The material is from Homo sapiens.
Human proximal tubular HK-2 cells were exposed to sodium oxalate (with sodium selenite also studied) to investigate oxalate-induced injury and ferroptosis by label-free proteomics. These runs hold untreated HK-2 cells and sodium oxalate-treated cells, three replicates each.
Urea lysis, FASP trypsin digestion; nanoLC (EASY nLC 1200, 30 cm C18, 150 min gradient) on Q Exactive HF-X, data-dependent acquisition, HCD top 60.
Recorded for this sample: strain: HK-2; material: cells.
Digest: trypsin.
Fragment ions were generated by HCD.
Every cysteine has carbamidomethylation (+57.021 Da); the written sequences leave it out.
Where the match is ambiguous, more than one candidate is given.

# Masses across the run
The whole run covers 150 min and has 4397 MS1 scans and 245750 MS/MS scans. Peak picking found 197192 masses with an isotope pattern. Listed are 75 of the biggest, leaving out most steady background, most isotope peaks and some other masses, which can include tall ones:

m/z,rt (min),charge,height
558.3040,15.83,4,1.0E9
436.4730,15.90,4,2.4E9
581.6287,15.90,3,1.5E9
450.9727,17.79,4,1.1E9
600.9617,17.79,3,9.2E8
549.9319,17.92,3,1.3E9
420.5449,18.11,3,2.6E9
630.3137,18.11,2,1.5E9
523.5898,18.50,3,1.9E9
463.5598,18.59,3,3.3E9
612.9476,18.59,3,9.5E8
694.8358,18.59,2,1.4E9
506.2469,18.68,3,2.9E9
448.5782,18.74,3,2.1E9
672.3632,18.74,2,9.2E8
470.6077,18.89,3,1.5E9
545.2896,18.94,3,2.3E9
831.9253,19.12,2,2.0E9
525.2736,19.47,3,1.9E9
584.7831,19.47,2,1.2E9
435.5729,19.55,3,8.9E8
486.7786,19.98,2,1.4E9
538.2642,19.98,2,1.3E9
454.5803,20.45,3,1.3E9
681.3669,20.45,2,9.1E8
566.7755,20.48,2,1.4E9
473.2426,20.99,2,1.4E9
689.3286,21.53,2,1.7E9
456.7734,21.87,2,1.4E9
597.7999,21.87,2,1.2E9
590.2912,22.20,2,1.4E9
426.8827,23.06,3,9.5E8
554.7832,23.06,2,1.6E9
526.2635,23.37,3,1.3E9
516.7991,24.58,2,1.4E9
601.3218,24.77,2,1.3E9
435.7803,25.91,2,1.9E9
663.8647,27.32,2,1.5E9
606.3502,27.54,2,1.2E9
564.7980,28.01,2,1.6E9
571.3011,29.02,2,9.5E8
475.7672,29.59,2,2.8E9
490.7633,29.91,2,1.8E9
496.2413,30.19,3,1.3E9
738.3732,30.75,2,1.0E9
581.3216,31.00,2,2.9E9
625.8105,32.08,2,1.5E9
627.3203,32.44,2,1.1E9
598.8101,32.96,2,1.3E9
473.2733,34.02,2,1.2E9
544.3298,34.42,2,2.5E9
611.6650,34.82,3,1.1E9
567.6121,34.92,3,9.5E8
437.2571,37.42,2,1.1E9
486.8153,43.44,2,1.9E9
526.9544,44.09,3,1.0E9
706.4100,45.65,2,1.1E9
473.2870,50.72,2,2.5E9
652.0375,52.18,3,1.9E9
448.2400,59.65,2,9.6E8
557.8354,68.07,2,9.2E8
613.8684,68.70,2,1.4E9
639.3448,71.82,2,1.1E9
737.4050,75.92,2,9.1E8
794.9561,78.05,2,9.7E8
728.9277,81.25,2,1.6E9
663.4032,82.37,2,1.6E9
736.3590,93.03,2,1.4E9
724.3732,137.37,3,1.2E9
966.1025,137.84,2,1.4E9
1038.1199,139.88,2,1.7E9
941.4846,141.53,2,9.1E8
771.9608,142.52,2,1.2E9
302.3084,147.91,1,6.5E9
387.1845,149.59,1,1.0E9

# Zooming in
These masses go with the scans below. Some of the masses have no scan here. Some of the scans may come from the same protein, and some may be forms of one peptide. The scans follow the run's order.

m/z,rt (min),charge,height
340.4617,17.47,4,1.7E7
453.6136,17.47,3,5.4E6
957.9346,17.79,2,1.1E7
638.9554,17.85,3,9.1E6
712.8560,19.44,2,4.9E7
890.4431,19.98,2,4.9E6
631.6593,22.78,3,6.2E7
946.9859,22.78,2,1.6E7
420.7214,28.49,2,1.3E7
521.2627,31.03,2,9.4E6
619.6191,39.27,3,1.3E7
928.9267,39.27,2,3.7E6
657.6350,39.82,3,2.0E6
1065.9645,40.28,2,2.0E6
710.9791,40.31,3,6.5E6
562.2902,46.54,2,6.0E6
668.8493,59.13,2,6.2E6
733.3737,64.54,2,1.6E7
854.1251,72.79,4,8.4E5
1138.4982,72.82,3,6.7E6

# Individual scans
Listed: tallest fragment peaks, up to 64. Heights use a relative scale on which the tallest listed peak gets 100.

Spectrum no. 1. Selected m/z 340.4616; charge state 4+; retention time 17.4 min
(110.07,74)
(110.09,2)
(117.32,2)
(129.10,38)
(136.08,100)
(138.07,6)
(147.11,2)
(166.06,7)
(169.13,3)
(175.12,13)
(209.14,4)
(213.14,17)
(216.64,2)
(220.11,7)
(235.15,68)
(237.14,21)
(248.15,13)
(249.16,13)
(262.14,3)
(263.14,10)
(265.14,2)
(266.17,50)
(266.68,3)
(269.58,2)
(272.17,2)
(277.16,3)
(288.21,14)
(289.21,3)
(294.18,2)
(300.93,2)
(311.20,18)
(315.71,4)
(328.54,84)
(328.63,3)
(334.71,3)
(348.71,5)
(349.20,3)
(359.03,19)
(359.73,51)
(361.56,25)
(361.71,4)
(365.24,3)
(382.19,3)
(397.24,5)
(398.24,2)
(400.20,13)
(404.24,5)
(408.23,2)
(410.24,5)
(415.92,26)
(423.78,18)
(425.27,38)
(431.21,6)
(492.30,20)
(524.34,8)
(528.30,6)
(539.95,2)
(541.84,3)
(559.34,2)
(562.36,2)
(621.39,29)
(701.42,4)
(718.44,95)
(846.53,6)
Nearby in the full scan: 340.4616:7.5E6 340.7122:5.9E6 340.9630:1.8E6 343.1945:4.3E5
Peak identities:
| m/z | ion |
|---|---|
| 175.12 | y1 |
| 288.21 | y2 |
| 425.27 | y3 |
| 213.14 | y3^2 |
| 524.34 | y4 |
| 621.39 | y5 |
| 311.20 | y5^2 |
| 718.44 | y6 |
| 359.73 | y6^2 |
| 846.53 | y7 |
| 423.78 | y7^2 |
| 492.30 | y8^2 |
| 328.54 | y8^3 |
| 541.84 | y9^2 |
| 361.56 | y9^3 |
| 415.92 | y10^3 |
| 277.16 | b2 |
| 408.23 | y3-NH3 |
| 701.42 | y6-NH3 |
| 249.16 | a2 |
| 209.14 | int VH-CO |
| 235.15 | int YV-CO |
| 237.14 | int VH |
| 263.14 | int YV |
| 266.17 | int HK |
| 365.24 | int VHK |
| 400.20 | int YVH |
| 528.30 | int YVHK |
| 110.07 | imm. H |
| 136.08 | imm. Y |
Proposed peptide: IYVHKPPVHIR, 99%
Source protein: FACT complex subunit SSRP1 (SSRP1, Q08945)

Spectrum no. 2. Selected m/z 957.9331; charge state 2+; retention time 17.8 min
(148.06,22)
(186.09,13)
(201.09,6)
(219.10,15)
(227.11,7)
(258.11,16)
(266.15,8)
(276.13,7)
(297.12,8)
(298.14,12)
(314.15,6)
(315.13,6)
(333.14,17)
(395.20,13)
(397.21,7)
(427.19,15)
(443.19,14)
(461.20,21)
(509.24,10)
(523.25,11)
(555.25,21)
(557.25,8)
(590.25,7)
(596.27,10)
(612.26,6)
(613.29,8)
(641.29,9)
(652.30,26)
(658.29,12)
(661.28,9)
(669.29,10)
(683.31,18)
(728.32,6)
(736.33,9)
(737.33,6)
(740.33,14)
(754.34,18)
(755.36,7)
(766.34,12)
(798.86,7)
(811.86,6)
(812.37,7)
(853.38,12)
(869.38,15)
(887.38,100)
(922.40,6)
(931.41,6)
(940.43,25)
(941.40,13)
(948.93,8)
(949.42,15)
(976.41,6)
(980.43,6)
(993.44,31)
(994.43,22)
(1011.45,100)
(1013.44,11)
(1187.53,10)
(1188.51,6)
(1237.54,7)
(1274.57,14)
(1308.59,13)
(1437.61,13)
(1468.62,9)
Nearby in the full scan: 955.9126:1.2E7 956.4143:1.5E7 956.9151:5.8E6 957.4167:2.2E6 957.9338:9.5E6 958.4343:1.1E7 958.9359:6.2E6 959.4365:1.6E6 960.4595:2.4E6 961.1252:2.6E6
Peak identities:
| m/z | ion |
|---|---|
| 397.21 | y3 |
| 557.25 | y4 |
| 658.29 | y5 |
| 931.41 | y7 |
| 1187.53 | y10 |
| 1274.57 | y11 |
| 1468.62 | y13 |
| 798.86 | y14^2 |
| 641.29 | b6 |
| 728.32 | b7 |
| 754.34 | y6-NH3 |
| 613.29 | a6 |
| 948.93 | p-H2O^2 |
| 949.42 | p-NH3^2 |
Proposed peptide: GNFQGHSGAQCITCSYK, 90%
Source protein: FACT complex subunit SSRP1 (SSRP1, Q08945)

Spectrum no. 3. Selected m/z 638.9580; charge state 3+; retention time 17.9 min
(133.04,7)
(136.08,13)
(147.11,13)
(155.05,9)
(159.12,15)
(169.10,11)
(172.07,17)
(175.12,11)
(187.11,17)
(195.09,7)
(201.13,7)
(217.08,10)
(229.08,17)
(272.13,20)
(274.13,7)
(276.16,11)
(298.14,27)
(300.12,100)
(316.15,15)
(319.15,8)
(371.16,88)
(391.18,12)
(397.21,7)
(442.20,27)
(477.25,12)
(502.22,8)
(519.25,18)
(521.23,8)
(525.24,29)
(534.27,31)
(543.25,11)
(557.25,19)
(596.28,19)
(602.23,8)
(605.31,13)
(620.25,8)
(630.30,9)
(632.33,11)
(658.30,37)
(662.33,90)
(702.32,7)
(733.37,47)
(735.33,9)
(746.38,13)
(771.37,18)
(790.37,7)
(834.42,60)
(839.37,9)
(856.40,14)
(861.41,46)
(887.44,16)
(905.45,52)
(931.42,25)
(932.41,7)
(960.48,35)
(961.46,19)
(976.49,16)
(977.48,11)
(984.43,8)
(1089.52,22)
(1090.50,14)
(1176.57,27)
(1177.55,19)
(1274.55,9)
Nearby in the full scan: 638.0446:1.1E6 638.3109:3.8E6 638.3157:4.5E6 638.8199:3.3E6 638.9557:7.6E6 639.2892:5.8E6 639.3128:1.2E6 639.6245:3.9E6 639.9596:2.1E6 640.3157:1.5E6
The same neutral mass as scan 2, in a different charge state and at about the same time. Shared peaks include scan 2's y3, y4, y5, y7 and y11.
Peak identities:
| m/z | ion |
|---|---|
| 147.11 | y1 |
| 397.21 | y3 |
| 557.25 | y4 |
| 658.30 | y5 |
| 771.37 | y6 |
| 931.42 | y7 |
| 1274.55 | y11 |
| 172.07 | b2 |
| 319.15 | b3 |
| 984.43 | b10 |
| 521.23 | y8-H2O^2 |
| 155.05 | b2-NH3 |
| 133.04 | imm. C(cam) |
| 136.08 | imm. Y |
Proposed peptide: GNFQGHSGAQCITCSYK, 85%
Source protein: FACT complex subunit SSRP1 (SSRP1, Q08945)

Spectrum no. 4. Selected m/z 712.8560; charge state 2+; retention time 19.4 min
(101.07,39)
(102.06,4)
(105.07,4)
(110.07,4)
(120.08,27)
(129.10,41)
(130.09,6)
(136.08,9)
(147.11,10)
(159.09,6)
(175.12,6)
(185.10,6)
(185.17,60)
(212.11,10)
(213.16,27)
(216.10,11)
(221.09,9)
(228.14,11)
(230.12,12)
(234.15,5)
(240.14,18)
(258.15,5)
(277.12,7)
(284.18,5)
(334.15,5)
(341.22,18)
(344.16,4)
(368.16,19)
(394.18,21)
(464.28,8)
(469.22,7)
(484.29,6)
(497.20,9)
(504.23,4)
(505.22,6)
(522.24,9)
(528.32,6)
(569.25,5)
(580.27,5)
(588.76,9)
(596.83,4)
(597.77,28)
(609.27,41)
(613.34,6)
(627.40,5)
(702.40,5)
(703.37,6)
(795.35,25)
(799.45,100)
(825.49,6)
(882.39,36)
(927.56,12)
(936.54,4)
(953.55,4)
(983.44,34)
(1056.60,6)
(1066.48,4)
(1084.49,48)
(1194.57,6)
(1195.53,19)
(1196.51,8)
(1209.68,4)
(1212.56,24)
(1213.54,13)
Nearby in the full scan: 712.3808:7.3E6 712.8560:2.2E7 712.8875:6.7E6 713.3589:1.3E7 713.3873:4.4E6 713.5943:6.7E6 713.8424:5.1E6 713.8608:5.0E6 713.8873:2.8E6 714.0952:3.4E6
Peak identities:
| m/z | ion |
|---|---|
| 147.11 | y1 |
| 234.15 | y2 |
| 394.18 | y3 |
| 522.24 | y4 |
| 609.27 | y5 |
| 795.35 | y6 |
| 882.39 | y7 |
| 983.44 | y8 |
| 1084.49 | y9 |
| 1212.56 | y10 |
| 213.16 | b2 |
| 341.22 | b3 |
| 129.10 | y1-H2O |
| 130.09 | y1-NH3 |
| 504.23 | y4-H2O |
| 1066.48 | y9-H2O |
| 1195.53 | y10-NH3 |
| 597.77 | y10-H2O^2 |
| 185.17 | a2 |
| 212.11 | int QT-H2O |
| 216.10 | int SQ |
| 228.14 | int VQ |
| 230.12 | int QT |
| 101.07 | imm. Q |
| 159.09 | imm. W |
Proposed peptide: IVQTTSWSQCSK, 99%
Source protein: CCN family member 1 (CCN1, O00622)

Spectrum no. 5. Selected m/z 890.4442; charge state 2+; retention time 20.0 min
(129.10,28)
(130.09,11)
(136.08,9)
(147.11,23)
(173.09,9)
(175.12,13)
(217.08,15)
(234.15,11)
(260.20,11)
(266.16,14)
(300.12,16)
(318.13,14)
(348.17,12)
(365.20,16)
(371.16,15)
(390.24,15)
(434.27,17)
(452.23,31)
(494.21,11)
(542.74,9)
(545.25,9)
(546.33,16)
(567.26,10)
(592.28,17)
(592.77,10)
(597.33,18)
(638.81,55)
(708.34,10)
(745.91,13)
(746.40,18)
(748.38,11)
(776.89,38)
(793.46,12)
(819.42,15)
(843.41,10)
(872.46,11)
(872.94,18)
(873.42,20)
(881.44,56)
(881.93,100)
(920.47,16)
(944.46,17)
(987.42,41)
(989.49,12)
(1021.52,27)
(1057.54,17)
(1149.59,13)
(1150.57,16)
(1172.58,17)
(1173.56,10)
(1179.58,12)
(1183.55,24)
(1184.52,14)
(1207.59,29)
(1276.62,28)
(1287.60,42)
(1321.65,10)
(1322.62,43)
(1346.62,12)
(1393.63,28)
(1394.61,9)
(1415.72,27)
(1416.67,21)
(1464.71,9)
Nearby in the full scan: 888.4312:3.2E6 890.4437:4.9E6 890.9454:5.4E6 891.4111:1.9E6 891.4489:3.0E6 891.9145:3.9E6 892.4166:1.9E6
Peak identities:
| m/z | ion |
|---|---|
| 147.11 | y1 |
| 260.20 | y2 |
| 434.27 | y4 |
| 597.33 | y5 |
| 793.46 | y7 |
| 745.91 | y13^2 |
| 545.25 | b4 |
| 987.42 | b8 |
| 494.21 | b8^2 |
| 542.74 | b9^2 |
| 1183.55 | b10 |
| 592.28 | b10^2 |
| 1346.62 | b11 |
| 129.10 | y1-H2O |
| 130.09 | y1-NH3 |
| 881.44 | p-H2O^2 |
| 881.93 | p-NH3^2 |
| 136.08 | imm. Y |
Proposed peptide: CEVRPCGQPVYSSLK, 99%
Source protein: CCN family member 1 (CCN1, O00622)

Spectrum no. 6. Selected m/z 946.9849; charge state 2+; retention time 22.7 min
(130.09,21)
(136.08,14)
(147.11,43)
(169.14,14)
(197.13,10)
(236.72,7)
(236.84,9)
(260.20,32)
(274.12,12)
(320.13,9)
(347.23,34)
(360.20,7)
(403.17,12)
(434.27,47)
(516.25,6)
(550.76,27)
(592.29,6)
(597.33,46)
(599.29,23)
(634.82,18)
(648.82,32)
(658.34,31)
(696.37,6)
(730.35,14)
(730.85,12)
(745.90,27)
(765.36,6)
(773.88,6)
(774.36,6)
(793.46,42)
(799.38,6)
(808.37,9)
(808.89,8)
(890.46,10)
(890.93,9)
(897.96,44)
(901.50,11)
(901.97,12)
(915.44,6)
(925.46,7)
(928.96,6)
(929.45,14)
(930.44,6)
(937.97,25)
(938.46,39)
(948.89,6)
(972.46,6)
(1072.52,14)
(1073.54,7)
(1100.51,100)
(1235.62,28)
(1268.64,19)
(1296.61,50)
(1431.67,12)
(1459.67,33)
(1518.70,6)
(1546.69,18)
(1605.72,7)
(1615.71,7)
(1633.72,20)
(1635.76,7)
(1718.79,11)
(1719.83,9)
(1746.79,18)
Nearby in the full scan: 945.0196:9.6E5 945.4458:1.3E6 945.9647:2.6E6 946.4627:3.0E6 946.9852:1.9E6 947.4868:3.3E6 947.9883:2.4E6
Relative to scan 5, this peptide measures about 113.08 Da heavier. Recurring here: scan 5's y1, y2, y4, y5, y7 and y13^2. Shifted by that mass, divided by the ion's charge: that scan's b4 to 658.34 (b5 here), b8 to 1100.51 (b9 here), b8^2 to 550.76 (b9^2 here), b9^2 to 599.29 (b10^2 here), b10^2 to 648.82 (b11^2 here).
Peak identities:
| m/z | ion |
|---|---|
| 147.11 | y1 |
| 260.20 | y2 |
| 347.23 | y3 |
| 434.27 | y4 |
| 597.33 | y5 |
| 793.46 | y7 |
| 1235.62 | y11 |
| 696.37 | y12^2 |
| 745.90 | y13^2 |
| 274.12 | b2 |
| 403.17 | b3 |
| 658.34 | b5 |
| 1100.51 | b9 |
| 550.76 | b9^2 |
| 599.29 | b10^2 |
| 648.82 | b11^2 |
| 730.35 | b12^2 |
| 773.88 | b13^2 |
| 130.09 | y1-NH3 |
| 765.36 | b13-NH3^2 |
| 808.37 | b14-H2O^2 |
| 1072.52 | a9 |
| 938.46 | p-NH3^2 |
| 169.14 | int PV-CO |
| 197.13 | int PV |
| 360.20 | int PVY |
| 136.08 | imm. Y |
Proposed peptide: ICEVRPCGQPVYSSLK, 99%
Source protein: CCN family member 1 (CCN1, O00622)

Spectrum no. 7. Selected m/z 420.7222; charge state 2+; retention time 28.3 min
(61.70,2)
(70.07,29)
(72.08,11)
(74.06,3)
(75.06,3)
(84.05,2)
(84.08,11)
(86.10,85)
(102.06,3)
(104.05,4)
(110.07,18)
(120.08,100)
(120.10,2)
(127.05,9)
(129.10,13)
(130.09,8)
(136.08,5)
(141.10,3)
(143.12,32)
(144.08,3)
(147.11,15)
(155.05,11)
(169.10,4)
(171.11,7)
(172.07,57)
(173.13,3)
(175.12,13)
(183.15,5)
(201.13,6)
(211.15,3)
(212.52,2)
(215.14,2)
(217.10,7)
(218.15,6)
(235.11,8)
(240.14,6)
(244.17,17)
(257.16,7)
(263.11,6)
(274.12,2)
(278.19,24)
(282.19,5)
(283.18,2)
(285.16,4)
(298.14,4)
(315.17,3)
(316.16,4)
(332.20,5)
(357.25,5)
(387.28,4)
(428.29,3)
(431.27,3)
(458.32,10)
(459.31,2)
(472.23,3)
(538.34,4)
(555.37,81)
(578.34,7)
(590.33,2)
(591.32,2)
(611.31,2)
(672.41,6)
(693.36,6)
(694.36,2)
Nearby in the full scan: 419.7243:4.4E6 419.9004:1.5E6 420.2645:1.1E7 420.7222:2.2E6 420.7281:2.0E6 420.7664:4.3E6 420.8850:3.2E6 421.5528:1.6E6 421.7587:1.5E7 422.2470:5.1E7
Peak identities:
| m/z | ion |
|---|---|
| 147.11 | y1 |
| 218.15 | y2 |
| 332.20 | y3 |
| 431.27 | y4 |
| 578.34 | y5 |
| 693.36 | y6 |
| 263.11 | b2 |
| 129.10 | y1-H2O |
| 130.09 | y1-NH3 |
| 201.13 | y2-NH3 |
| 315.17 | y3-NH3 |
| 235.11 | a2 |
| 285.16 | int VNA |
| 72.08 | imm. V |
| 84.08 | imm. K-NH3 |
| 120.08 | imm. F |
Proposed peptide: FDFVNAK, 95%
Source protein: FACT complex subunit SSRP1 (SSRP1, Q08945)

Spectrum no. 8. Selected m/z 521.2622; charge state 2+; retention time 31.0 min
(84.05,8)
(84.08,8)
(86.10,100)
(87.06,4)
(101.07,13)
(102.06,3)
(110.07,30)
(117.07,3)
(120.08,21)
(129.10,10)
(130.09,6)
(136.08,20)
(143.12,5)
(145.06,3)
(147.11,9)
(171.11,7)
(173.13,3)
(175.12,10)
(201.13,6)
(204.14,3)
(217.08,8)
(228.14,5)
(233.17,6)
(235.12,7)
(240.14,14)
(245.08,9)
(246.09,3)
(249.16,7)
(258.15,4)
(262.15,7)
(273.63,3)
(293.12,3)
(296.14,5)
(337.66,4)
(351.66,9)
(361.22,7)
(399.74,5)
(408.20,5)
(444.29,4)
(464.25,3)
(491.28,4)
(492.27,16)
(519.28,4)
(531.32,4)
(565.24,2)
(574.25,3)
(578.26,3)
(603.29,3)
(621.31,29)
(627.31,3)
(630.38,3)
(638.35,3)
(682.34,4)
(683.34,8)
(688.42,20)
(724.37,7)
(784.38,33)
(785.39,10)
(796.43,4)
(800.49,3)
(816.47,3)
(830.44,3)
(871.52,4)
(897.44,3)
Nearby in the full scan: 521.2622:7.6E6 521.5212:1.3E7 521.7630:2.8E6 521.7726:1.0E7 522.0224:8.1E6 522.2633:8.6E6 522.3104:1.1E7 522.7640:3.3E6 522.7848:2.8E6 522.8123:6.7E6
Peak identities:
| m/z | ion |
|---|---|
| 175.12 | y1 |
| 262.15 | y2 |
| 361.22 | y3 |
| 492.27 | y4 |
| 621.31 | y5 |
| 784.38 | y6 |
| 897.44 | y7 |
| 145.06 | b2 |
| 258.15 | b3 |
| 603.29 | y5-H2O |
| 240.14 | b3-H2O |
| 117.07 | a2 |
| 293.12 | int YE |
| 84.05 | imm. E-H2O |
| 86.10 | imm. L/I |
| 102.06 | imm. E |
| 136.08 | imm. Y |
Proposed peptide: GSLYEMVSR, 99%
Source protein: FACT complex subunit SSRP1 (SSRP1, Q08945)

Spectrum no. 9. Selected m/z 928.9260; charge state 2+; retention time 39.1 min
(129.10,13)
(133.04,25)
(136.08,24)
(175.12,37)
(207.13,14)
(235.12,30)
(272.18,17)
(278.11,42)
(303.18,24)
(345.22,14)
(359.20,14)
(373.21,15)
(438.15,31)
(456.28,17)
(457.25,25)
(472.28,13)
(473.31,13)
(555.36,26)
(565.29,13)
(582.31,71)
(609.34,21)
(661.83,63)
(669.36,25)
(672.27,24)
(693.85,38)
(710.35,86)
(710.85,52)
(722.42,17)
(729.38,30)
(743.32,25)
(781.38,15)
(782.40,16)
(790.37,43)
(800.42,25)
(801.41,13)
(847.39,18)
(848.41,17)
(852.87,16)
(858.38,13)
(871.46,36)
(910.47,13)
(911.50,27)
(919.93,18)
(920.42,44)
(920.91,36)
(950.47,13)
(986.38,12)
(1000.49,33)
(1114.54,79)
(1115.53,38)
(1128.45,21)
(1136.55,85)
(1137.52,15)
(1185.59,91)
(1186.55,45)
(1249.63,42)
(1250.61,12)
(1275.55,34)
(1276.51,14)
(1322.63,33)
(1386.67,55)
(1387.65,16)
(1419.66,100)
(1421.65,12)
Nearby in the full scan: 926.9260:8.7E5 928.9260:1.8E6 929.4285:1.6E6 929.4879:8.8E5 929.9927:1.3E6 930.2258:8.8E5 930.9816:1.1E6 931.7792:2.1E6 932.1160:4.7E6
Peak identities:
| m/z | ion |
|---|---|
| 175.12 | y1 |
| 582.31 | y4 |
| 729.38 | y5 |
| 800.42 | y6 |
| 871.46 | y7 |
| 1000.49 | y8 |
| 1114.54 | y9 |
| 1185.59 | y10 |
| 1322.63 | y11 |
| 661.83 | y11^2 |
| 1419.66 | y12 |
| 710.35 | y12^2 |
| 790.37 | y13^2 |
| 847.39 | y14^2 |
| 278.11 | b2 |
| 438.15 | b3 |
| 672.27 | b5 |
| 986.38 | b8 |
| 1128.45 | b10 |
| 1275.55 | b11 |
| 565.29 | y4-NH3 |
| 781.38 | y13-H2O^2 |
| 919.93 | p-H2O^2 |
| 920.42 | p-NH3^2 |
| 207.13 | int PH-CO |
| 235.12 | int PH |
| 133.04 | imm. C(cam) |
| 136.08 | imm. Y |
Proposed peptide: YNCPHANEAAFPFYR, 99%
Source protein: CCN family member 1 (CCN1, O00622)

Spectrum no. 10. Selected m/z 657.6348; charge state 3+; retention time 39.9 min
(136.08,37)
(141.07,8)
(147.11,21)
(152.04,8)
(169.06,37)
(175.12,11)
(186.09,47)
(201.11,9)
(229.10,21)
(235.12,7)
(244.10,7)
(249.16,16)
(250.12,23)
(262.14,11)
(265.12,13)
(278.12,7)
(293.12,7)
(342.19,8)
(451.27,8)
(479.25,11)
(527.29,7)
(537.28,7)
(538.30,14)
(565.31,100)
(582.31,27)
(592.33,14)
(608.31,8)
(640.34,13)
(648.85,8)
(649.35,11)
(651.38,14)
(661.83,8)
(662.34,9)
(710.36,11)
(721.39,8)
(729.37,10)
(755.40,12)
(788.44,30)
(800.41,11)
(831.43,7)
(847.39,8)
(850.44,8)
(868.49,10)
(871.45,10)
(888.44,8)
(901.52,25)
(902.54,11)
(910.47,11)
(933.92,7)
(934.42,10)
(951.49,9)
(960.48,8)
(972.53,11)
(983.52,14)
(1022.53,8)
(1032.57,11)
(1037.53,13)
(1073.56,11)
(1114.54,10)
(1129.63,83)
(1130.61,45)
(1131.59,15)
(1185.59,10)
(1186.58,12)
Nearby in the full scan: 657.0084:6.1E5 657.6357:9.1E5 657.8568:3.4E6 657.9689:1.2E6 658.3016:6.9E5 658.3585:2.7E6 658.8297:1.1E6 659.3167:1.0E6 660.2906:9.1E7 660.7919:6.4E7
Compared with scan 9, this peptide measures about 114.05 Da heavier. Shared peaks include that scan's y5, y6, y7, y9, y10, y11^2, y12^2 and y14^2.
Peak identities:
| m/z | ion |
|---|---|
| 175.12 | y1 |
| 582.31 | y4 |
| 729.37 | y5 |
| 800.41 | y6 |
| 871.45 | y7 |
| 1114.54 | y9 |
| 1185.59 | y10 |
| 661.83 | y11^2 |
| 710.36 | y12^2 |
| 847.39 | y14^2 |
| 278.12 | b2 |
| 250.12 | a2 |
| 136.08 | imm. Y |
| 662.34 | y11^2 iso1 |
| 1186.58 | y10 iso1 |
Proposed peptide: NYNCPHANEAAFPFYR, 98%
Source protein: CCN family member 1 (CCN1, O00622)

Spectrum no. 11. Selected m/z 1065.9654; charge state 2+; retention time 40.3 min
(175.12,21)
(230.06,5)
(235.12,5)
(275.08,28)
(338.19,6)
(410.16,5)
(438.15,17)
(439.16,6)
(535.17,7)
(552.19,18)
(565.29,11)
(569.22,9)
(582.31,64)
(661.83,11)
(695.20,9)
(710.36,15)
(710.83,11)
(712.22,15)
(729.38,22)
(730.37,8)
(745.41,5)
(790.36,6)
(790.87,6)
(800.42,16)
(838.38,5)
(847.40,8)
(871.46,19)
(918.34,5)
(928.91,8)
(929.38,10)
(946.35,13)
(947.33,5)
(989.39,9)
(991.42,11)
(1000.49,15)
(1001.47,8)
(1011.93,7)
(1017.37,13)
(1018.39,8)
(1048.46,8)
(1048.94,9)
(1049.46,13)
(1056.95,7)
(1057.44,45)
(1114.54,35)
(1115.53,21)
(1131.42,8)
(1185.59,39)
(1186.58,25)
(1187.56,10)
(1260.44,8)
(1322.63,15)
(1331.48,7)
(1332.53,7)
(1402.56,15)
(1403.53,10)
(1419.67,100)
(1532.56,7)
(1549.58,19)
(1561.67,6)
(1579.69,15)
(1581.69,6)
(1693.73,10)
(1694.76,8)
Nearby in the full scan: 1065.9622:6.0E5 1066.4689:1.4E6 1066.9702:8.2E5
Against scan 10, this peptide measures about 160.03 Da heavier. Recurring here: that scan's y5, y6, y7, y9, y10, y11^2, y12^2 and y14^2. Shifted by that mass: that scan's b2 to 438.15 (b3 here).
Peak identities:
| m/z | ion |
|---|---|
| 175.12 | y1 |
| 338.19 | y2 |
| 582.31 | y4 |
| 729.38 | y5 |
| 800.42 | y6 |
| 871.46 | y7 |
| 1000.49 | y8 |
| 1114.54 | y9 |
| 1185.59 | y10 |
| 1322.63 | y11 |
| 661.83 | y11^2 |
| 1419.67 | y12 |
| 710.36 | y12^2 |
| 1579.69 | y13 |
| 790.36 | y13^2 |
| 1693.73 | y14 |
| 847.40 | y14^2 |
| 928.91 | y15^2 |
| 275.08 | b2 |
| 438.15 | b3 |
| 552.19 | b4 |
| 712.22 | b5 |
| 946.35 | b7 |
| 1017.37 | b8 |
| 1131.42 | b9 |
| 1260.44 | b10 |
| 1331.48 | b11 |
| 1402.56 | b12 |
| 1549.58 | b13 |
| 565.29 | y4-NH3 |
| 1561.67 | y13-H2O |
| 838.38 | y14-H2O^2 |
| 535.17 | b4-NH3 |
| 695.20 | b5-NH3 |
| 1532.56 | b13-NH3 |
| 410.16 | a3 |
| 918.34 | a7 |
| 1056.95 | p-H2O^2 |
| 1057.44 | p-NH3^2 |
| 235.12 | int PH |
| 790.87 | y13^2 iso1 |
Proposed peptide: CNYNCPHANEAAFPFYR, 99%
Source protein: CCN family member 1 (CCN1, O00622)

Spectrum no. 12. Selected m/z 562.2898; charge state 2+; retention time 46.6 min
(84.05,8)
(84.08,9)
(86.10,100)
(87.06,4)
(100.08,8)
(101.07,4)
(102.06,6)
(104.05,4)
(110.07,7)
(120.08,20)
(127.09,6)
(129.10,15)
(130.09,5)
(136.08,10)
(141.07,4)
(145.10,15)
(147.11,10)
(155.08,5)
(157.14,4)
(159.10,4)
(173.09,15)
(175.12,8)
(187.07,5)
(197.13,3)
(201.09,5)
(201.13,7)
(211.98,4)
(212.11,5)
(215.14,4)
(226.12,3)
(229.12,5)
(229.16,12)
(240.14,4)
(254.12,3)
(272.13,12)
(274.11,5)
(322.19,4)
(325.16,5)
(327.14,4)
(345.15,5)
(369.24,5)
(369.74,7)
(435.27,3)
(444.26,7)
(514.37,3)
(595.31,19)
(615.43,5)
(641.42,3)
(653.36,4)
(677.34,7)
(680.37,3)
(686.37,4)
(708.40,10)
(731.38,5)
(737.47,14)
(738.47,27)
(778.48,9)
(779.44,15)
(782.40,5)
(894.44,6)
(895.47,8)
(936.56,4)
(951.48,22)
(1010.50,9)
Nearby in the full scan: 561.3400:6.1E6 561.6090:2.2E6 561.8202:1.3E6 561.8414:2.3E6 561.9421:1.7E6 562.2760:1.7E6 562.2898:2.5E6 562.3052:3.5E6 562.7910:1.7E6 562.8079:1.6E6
Peak identities:
| m/z | ion |
|---|---|
| 175.12 | y1 |
| 322.19 | y2 |
| 435.27 | y3 |
| 595.31 | y4 |
| 708.40 | y5 |
| 779.44 | y6 |
| 894.44 | y7 |
| 951.48 | y8 |
| 173.09 | b2 |
| 345.15 | b4 |
| 155.08 | b2-H2O |
| 212.11 | b3-H2O |
| 327.14 | b4-H2O |
| 145.10 | a2 |
| 187.07 | int DA |
| 86.10 | imm. L/I |
| 120.08 | imm. F |
Proposed peptide: ATGDAICIFR, 99%
Source protein: FACT complex subunit SSRP1 (SSRP1, Q08945)

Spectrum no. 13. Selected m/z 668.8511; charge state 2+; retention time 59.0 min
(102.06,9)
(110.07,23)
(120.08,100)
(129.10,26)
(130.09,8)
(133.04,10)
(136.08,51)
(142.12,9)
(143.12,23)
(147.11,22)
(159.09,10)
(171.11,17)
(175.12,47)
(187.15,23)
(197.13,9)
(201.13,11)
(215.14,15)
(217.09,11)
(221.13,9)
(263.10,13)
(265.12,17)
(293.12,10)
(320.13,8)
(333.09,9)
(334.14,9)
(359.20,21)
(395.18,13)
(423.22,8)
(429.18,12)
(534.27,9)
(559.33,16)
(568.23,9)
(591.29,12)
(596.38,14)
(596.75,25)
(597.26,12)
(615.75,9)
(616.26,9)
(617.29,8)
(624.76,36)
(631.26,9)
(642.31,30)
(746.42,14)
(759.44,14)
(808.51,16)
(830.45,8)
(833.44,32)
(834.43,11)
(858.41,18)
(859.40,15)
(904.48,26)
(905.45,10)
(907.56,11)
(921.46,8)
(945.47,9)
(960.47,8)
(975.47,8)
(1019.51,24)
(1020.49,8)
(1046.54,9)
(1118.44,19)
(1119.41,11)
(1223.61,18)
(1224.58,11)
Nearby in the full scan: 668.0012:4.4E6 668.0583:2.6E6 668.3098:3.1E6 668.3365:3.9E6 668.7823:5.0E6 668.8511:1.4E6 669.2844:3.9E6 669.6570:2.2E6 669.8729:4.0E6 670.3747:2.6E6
Peak identities:
| m/z | ion |
|---|---|
| 175.12 | y1 |
| 746.42 | y6 |
| 833.44 | y7 |
| 904.48 | y8 |
| 1019.51 | y9 |
| 1223.61 | y11 |
| 171.11 | b2 |
| 591.29 | b6 |
| 143.12 | a2 |
| 320.13 | int GFD |
| 334.14 | int FDA |
| 102.06 | imm. E |
| 120.08 | imm. F |
Proposed peptide: LGFDASEVELTR, 99%
Source protein: CCN family member 1 (CCN1, O00622)

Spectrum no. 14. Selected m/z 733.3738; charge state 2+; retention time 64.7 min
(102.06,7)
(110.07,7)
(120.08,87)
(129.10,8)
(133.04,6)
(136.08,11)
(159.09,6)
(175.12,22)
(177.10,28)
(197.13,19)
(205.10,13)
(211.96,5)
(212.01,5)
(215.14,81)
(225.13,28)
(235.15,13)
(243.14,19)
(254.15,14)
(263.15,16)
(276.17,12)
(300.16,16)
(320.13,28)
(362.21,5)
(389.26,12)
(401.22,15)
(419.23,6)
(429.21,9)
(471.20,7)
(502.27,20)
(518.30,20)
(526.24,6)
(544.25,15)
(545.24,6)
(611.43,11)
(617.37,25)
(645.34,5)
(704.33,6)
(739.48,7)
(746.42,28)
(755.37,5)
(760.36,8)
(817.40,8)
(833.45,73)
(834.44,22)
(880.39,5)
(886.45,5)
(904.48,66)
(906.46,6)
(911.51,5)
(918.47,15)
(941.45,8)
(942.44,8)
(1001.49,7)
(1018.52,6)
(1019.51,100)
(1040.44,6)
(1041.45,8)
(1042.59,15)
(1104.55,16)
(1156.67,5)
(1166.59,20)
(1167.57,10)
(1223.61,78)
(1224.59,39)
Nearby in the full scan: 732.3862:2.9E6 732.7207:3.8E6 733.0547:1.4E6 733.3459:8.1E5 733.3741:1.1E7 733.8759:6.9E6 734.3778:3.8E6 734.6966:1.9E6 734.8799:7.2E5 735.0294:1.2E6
Compared with scan 13, this peptide measures about 129.05 Da heavier. Recurring here: scan 13's y1, y6, y7, y8, y9 and y11. Moved by the same mass: that scan's b2 to 300.16 (b3 here).
Peak identities:
| m/z | ion |
|---|---|
| 175.12 | y1 |
| 276.17 | y2 |
| 389.26 | y3 |
| 518.30 | y4 |
| 617.37 | y5 |
| 746.42 | y6 |
| 833.45 | y7 |
| 904.48 | y8 |
| 1019.51 | y9 |
| 1166.59 | y10 |
| 1223.61 | y11 |
| 243.14 | b2 |
| 300.16 | b3 |
| 225.13 | b2-H2O |
| 544.25 | b5-H2O |
| 102.06 | a1 |
| 215.14 | a2 |
| 177.10 | int GF-CO |
| 205.10 | int GF |
| 320.13 | int GFD |
| 120.08 | imm. F |
Proposed peptide: ELGFDASEVELTR, 99%
Source protein: CCN family member 1 (CCN1, O00622)

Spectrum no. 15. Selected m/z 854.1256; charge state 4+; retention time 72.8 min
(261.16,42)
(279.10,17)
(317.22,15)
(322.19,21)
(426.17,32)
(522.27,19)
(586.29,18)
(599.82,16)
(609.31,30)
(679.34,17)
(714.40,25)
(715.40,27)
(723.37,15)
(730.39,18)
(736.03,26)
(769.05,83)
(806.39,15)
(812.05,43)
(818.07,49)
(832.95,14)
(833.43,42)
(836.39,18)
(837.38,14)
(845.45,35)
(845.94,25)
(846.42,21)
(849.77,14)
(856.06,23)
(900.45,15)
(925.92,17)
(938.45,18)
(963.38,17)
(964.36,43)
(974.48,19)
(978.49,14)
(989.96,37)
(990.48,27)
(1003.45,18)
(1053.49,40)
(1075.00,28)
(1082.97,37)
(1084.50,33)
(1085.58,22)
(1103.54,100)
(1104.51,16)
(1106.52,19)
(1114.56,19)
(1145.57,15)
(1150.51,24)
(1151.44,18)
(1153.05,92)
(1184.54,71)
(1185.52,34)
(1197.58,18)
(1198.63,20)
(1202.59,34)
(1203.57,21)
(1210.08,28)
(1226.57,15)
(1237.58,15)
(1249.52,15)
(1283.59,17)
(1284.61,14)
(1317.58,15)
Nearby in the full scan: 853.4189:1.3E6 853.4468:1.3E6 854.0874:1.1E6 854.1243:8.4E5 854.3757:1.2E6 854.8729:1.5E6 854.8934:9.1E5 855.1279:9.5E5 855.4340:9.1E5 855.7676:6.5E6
Peak identities:
| m/z | ion |
|---|---|
| 317.22 | y3 |
| 845.45 | y8 |
| 974.48 | y9 |
| 1202.59 | y11 |
| 1317.58 | y12 |
| 723.37 | y13^2 |
| 1082.97 | y19^2 |
| 964.36 | b8 |
| 1249.52 | b10 |
| 1184.54 | y11-H2O |
| 1185.52 | y11-NH3 |
Proposed peptide: VTGQCCEEWVCDEDSIKDPMEDQDGLLGK, 90%
Source protein: CCN family member 1 (CCN1, O00622)

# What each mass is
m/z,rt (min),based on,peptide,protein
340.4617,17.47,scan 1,IYVHKPPVHIR,SSRP1
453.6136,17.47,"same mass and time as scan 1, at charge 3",IYVHKPPVHIR,SSRP1
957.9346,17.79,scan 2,GNFQGHSGAQCITCSYK,SSRP1
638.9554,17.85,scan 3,GNFQGHSGAQCITCSYK,SSRP1
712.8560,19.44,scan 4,IVQTTSWSQCSK,CCN1
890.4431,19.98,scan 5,CEVRPCGQPVYSSLK,CCN1
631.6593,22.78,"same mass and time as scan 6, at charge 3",ICEVRPCGQPVYSSLK,CCN1
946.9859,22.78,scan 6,ICEVRPCGQPVYSSLK,CCN1
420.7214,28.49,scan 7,FDFVNAK,SSRP1
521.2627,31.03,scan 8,GSLYEMVSR,SSRP1
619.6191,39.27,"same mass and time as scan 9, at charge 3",YNCPHANEAAFPFYR,CCN1
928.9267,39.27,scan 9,YNCPHANEAAFPFYR,CCN1
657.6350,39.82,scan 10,NYNCPHANEAAFPFYR,CCN1
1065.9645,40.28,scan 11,CNYNCPHANEAAFPFYR,CCN1
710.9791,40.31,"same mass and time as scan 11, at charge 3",CNYNCPHANEAAFPFYR,CCN1
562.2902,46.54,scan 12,ATGDAICIFR,SSRP1
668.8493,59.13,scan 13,LGFDASEVELTR,CCN1
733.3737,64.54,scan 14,ELGFDASEVELTR,CCN1
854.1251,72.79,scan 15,VTGQCCEEWVCDEDSIKDPMEDQDGLLGK,CCN1
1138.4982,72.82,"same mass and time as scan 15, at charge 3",VTGQCCEEWVCDEDSIKDPMEDQDGLLGK,CCN1

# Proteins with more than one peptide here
- Scans 1, 2, 3, 7, 8 and 12: 5 peptides of FACT complex subunit SSRP1 (SSRP1, Q08945). These scans cover residues 194-203, 308-316, 330-346, 360-370 and 415-421 of its 709 residues.
- Scans 4, 5, 6, 9, 10, 11, 13, 14 and 15: 9 peptides of CCN family member 1 (CCN1, O00622). These scans cover residues 153-194, 230-241, 266-281 and 355-371 of its 381 residues.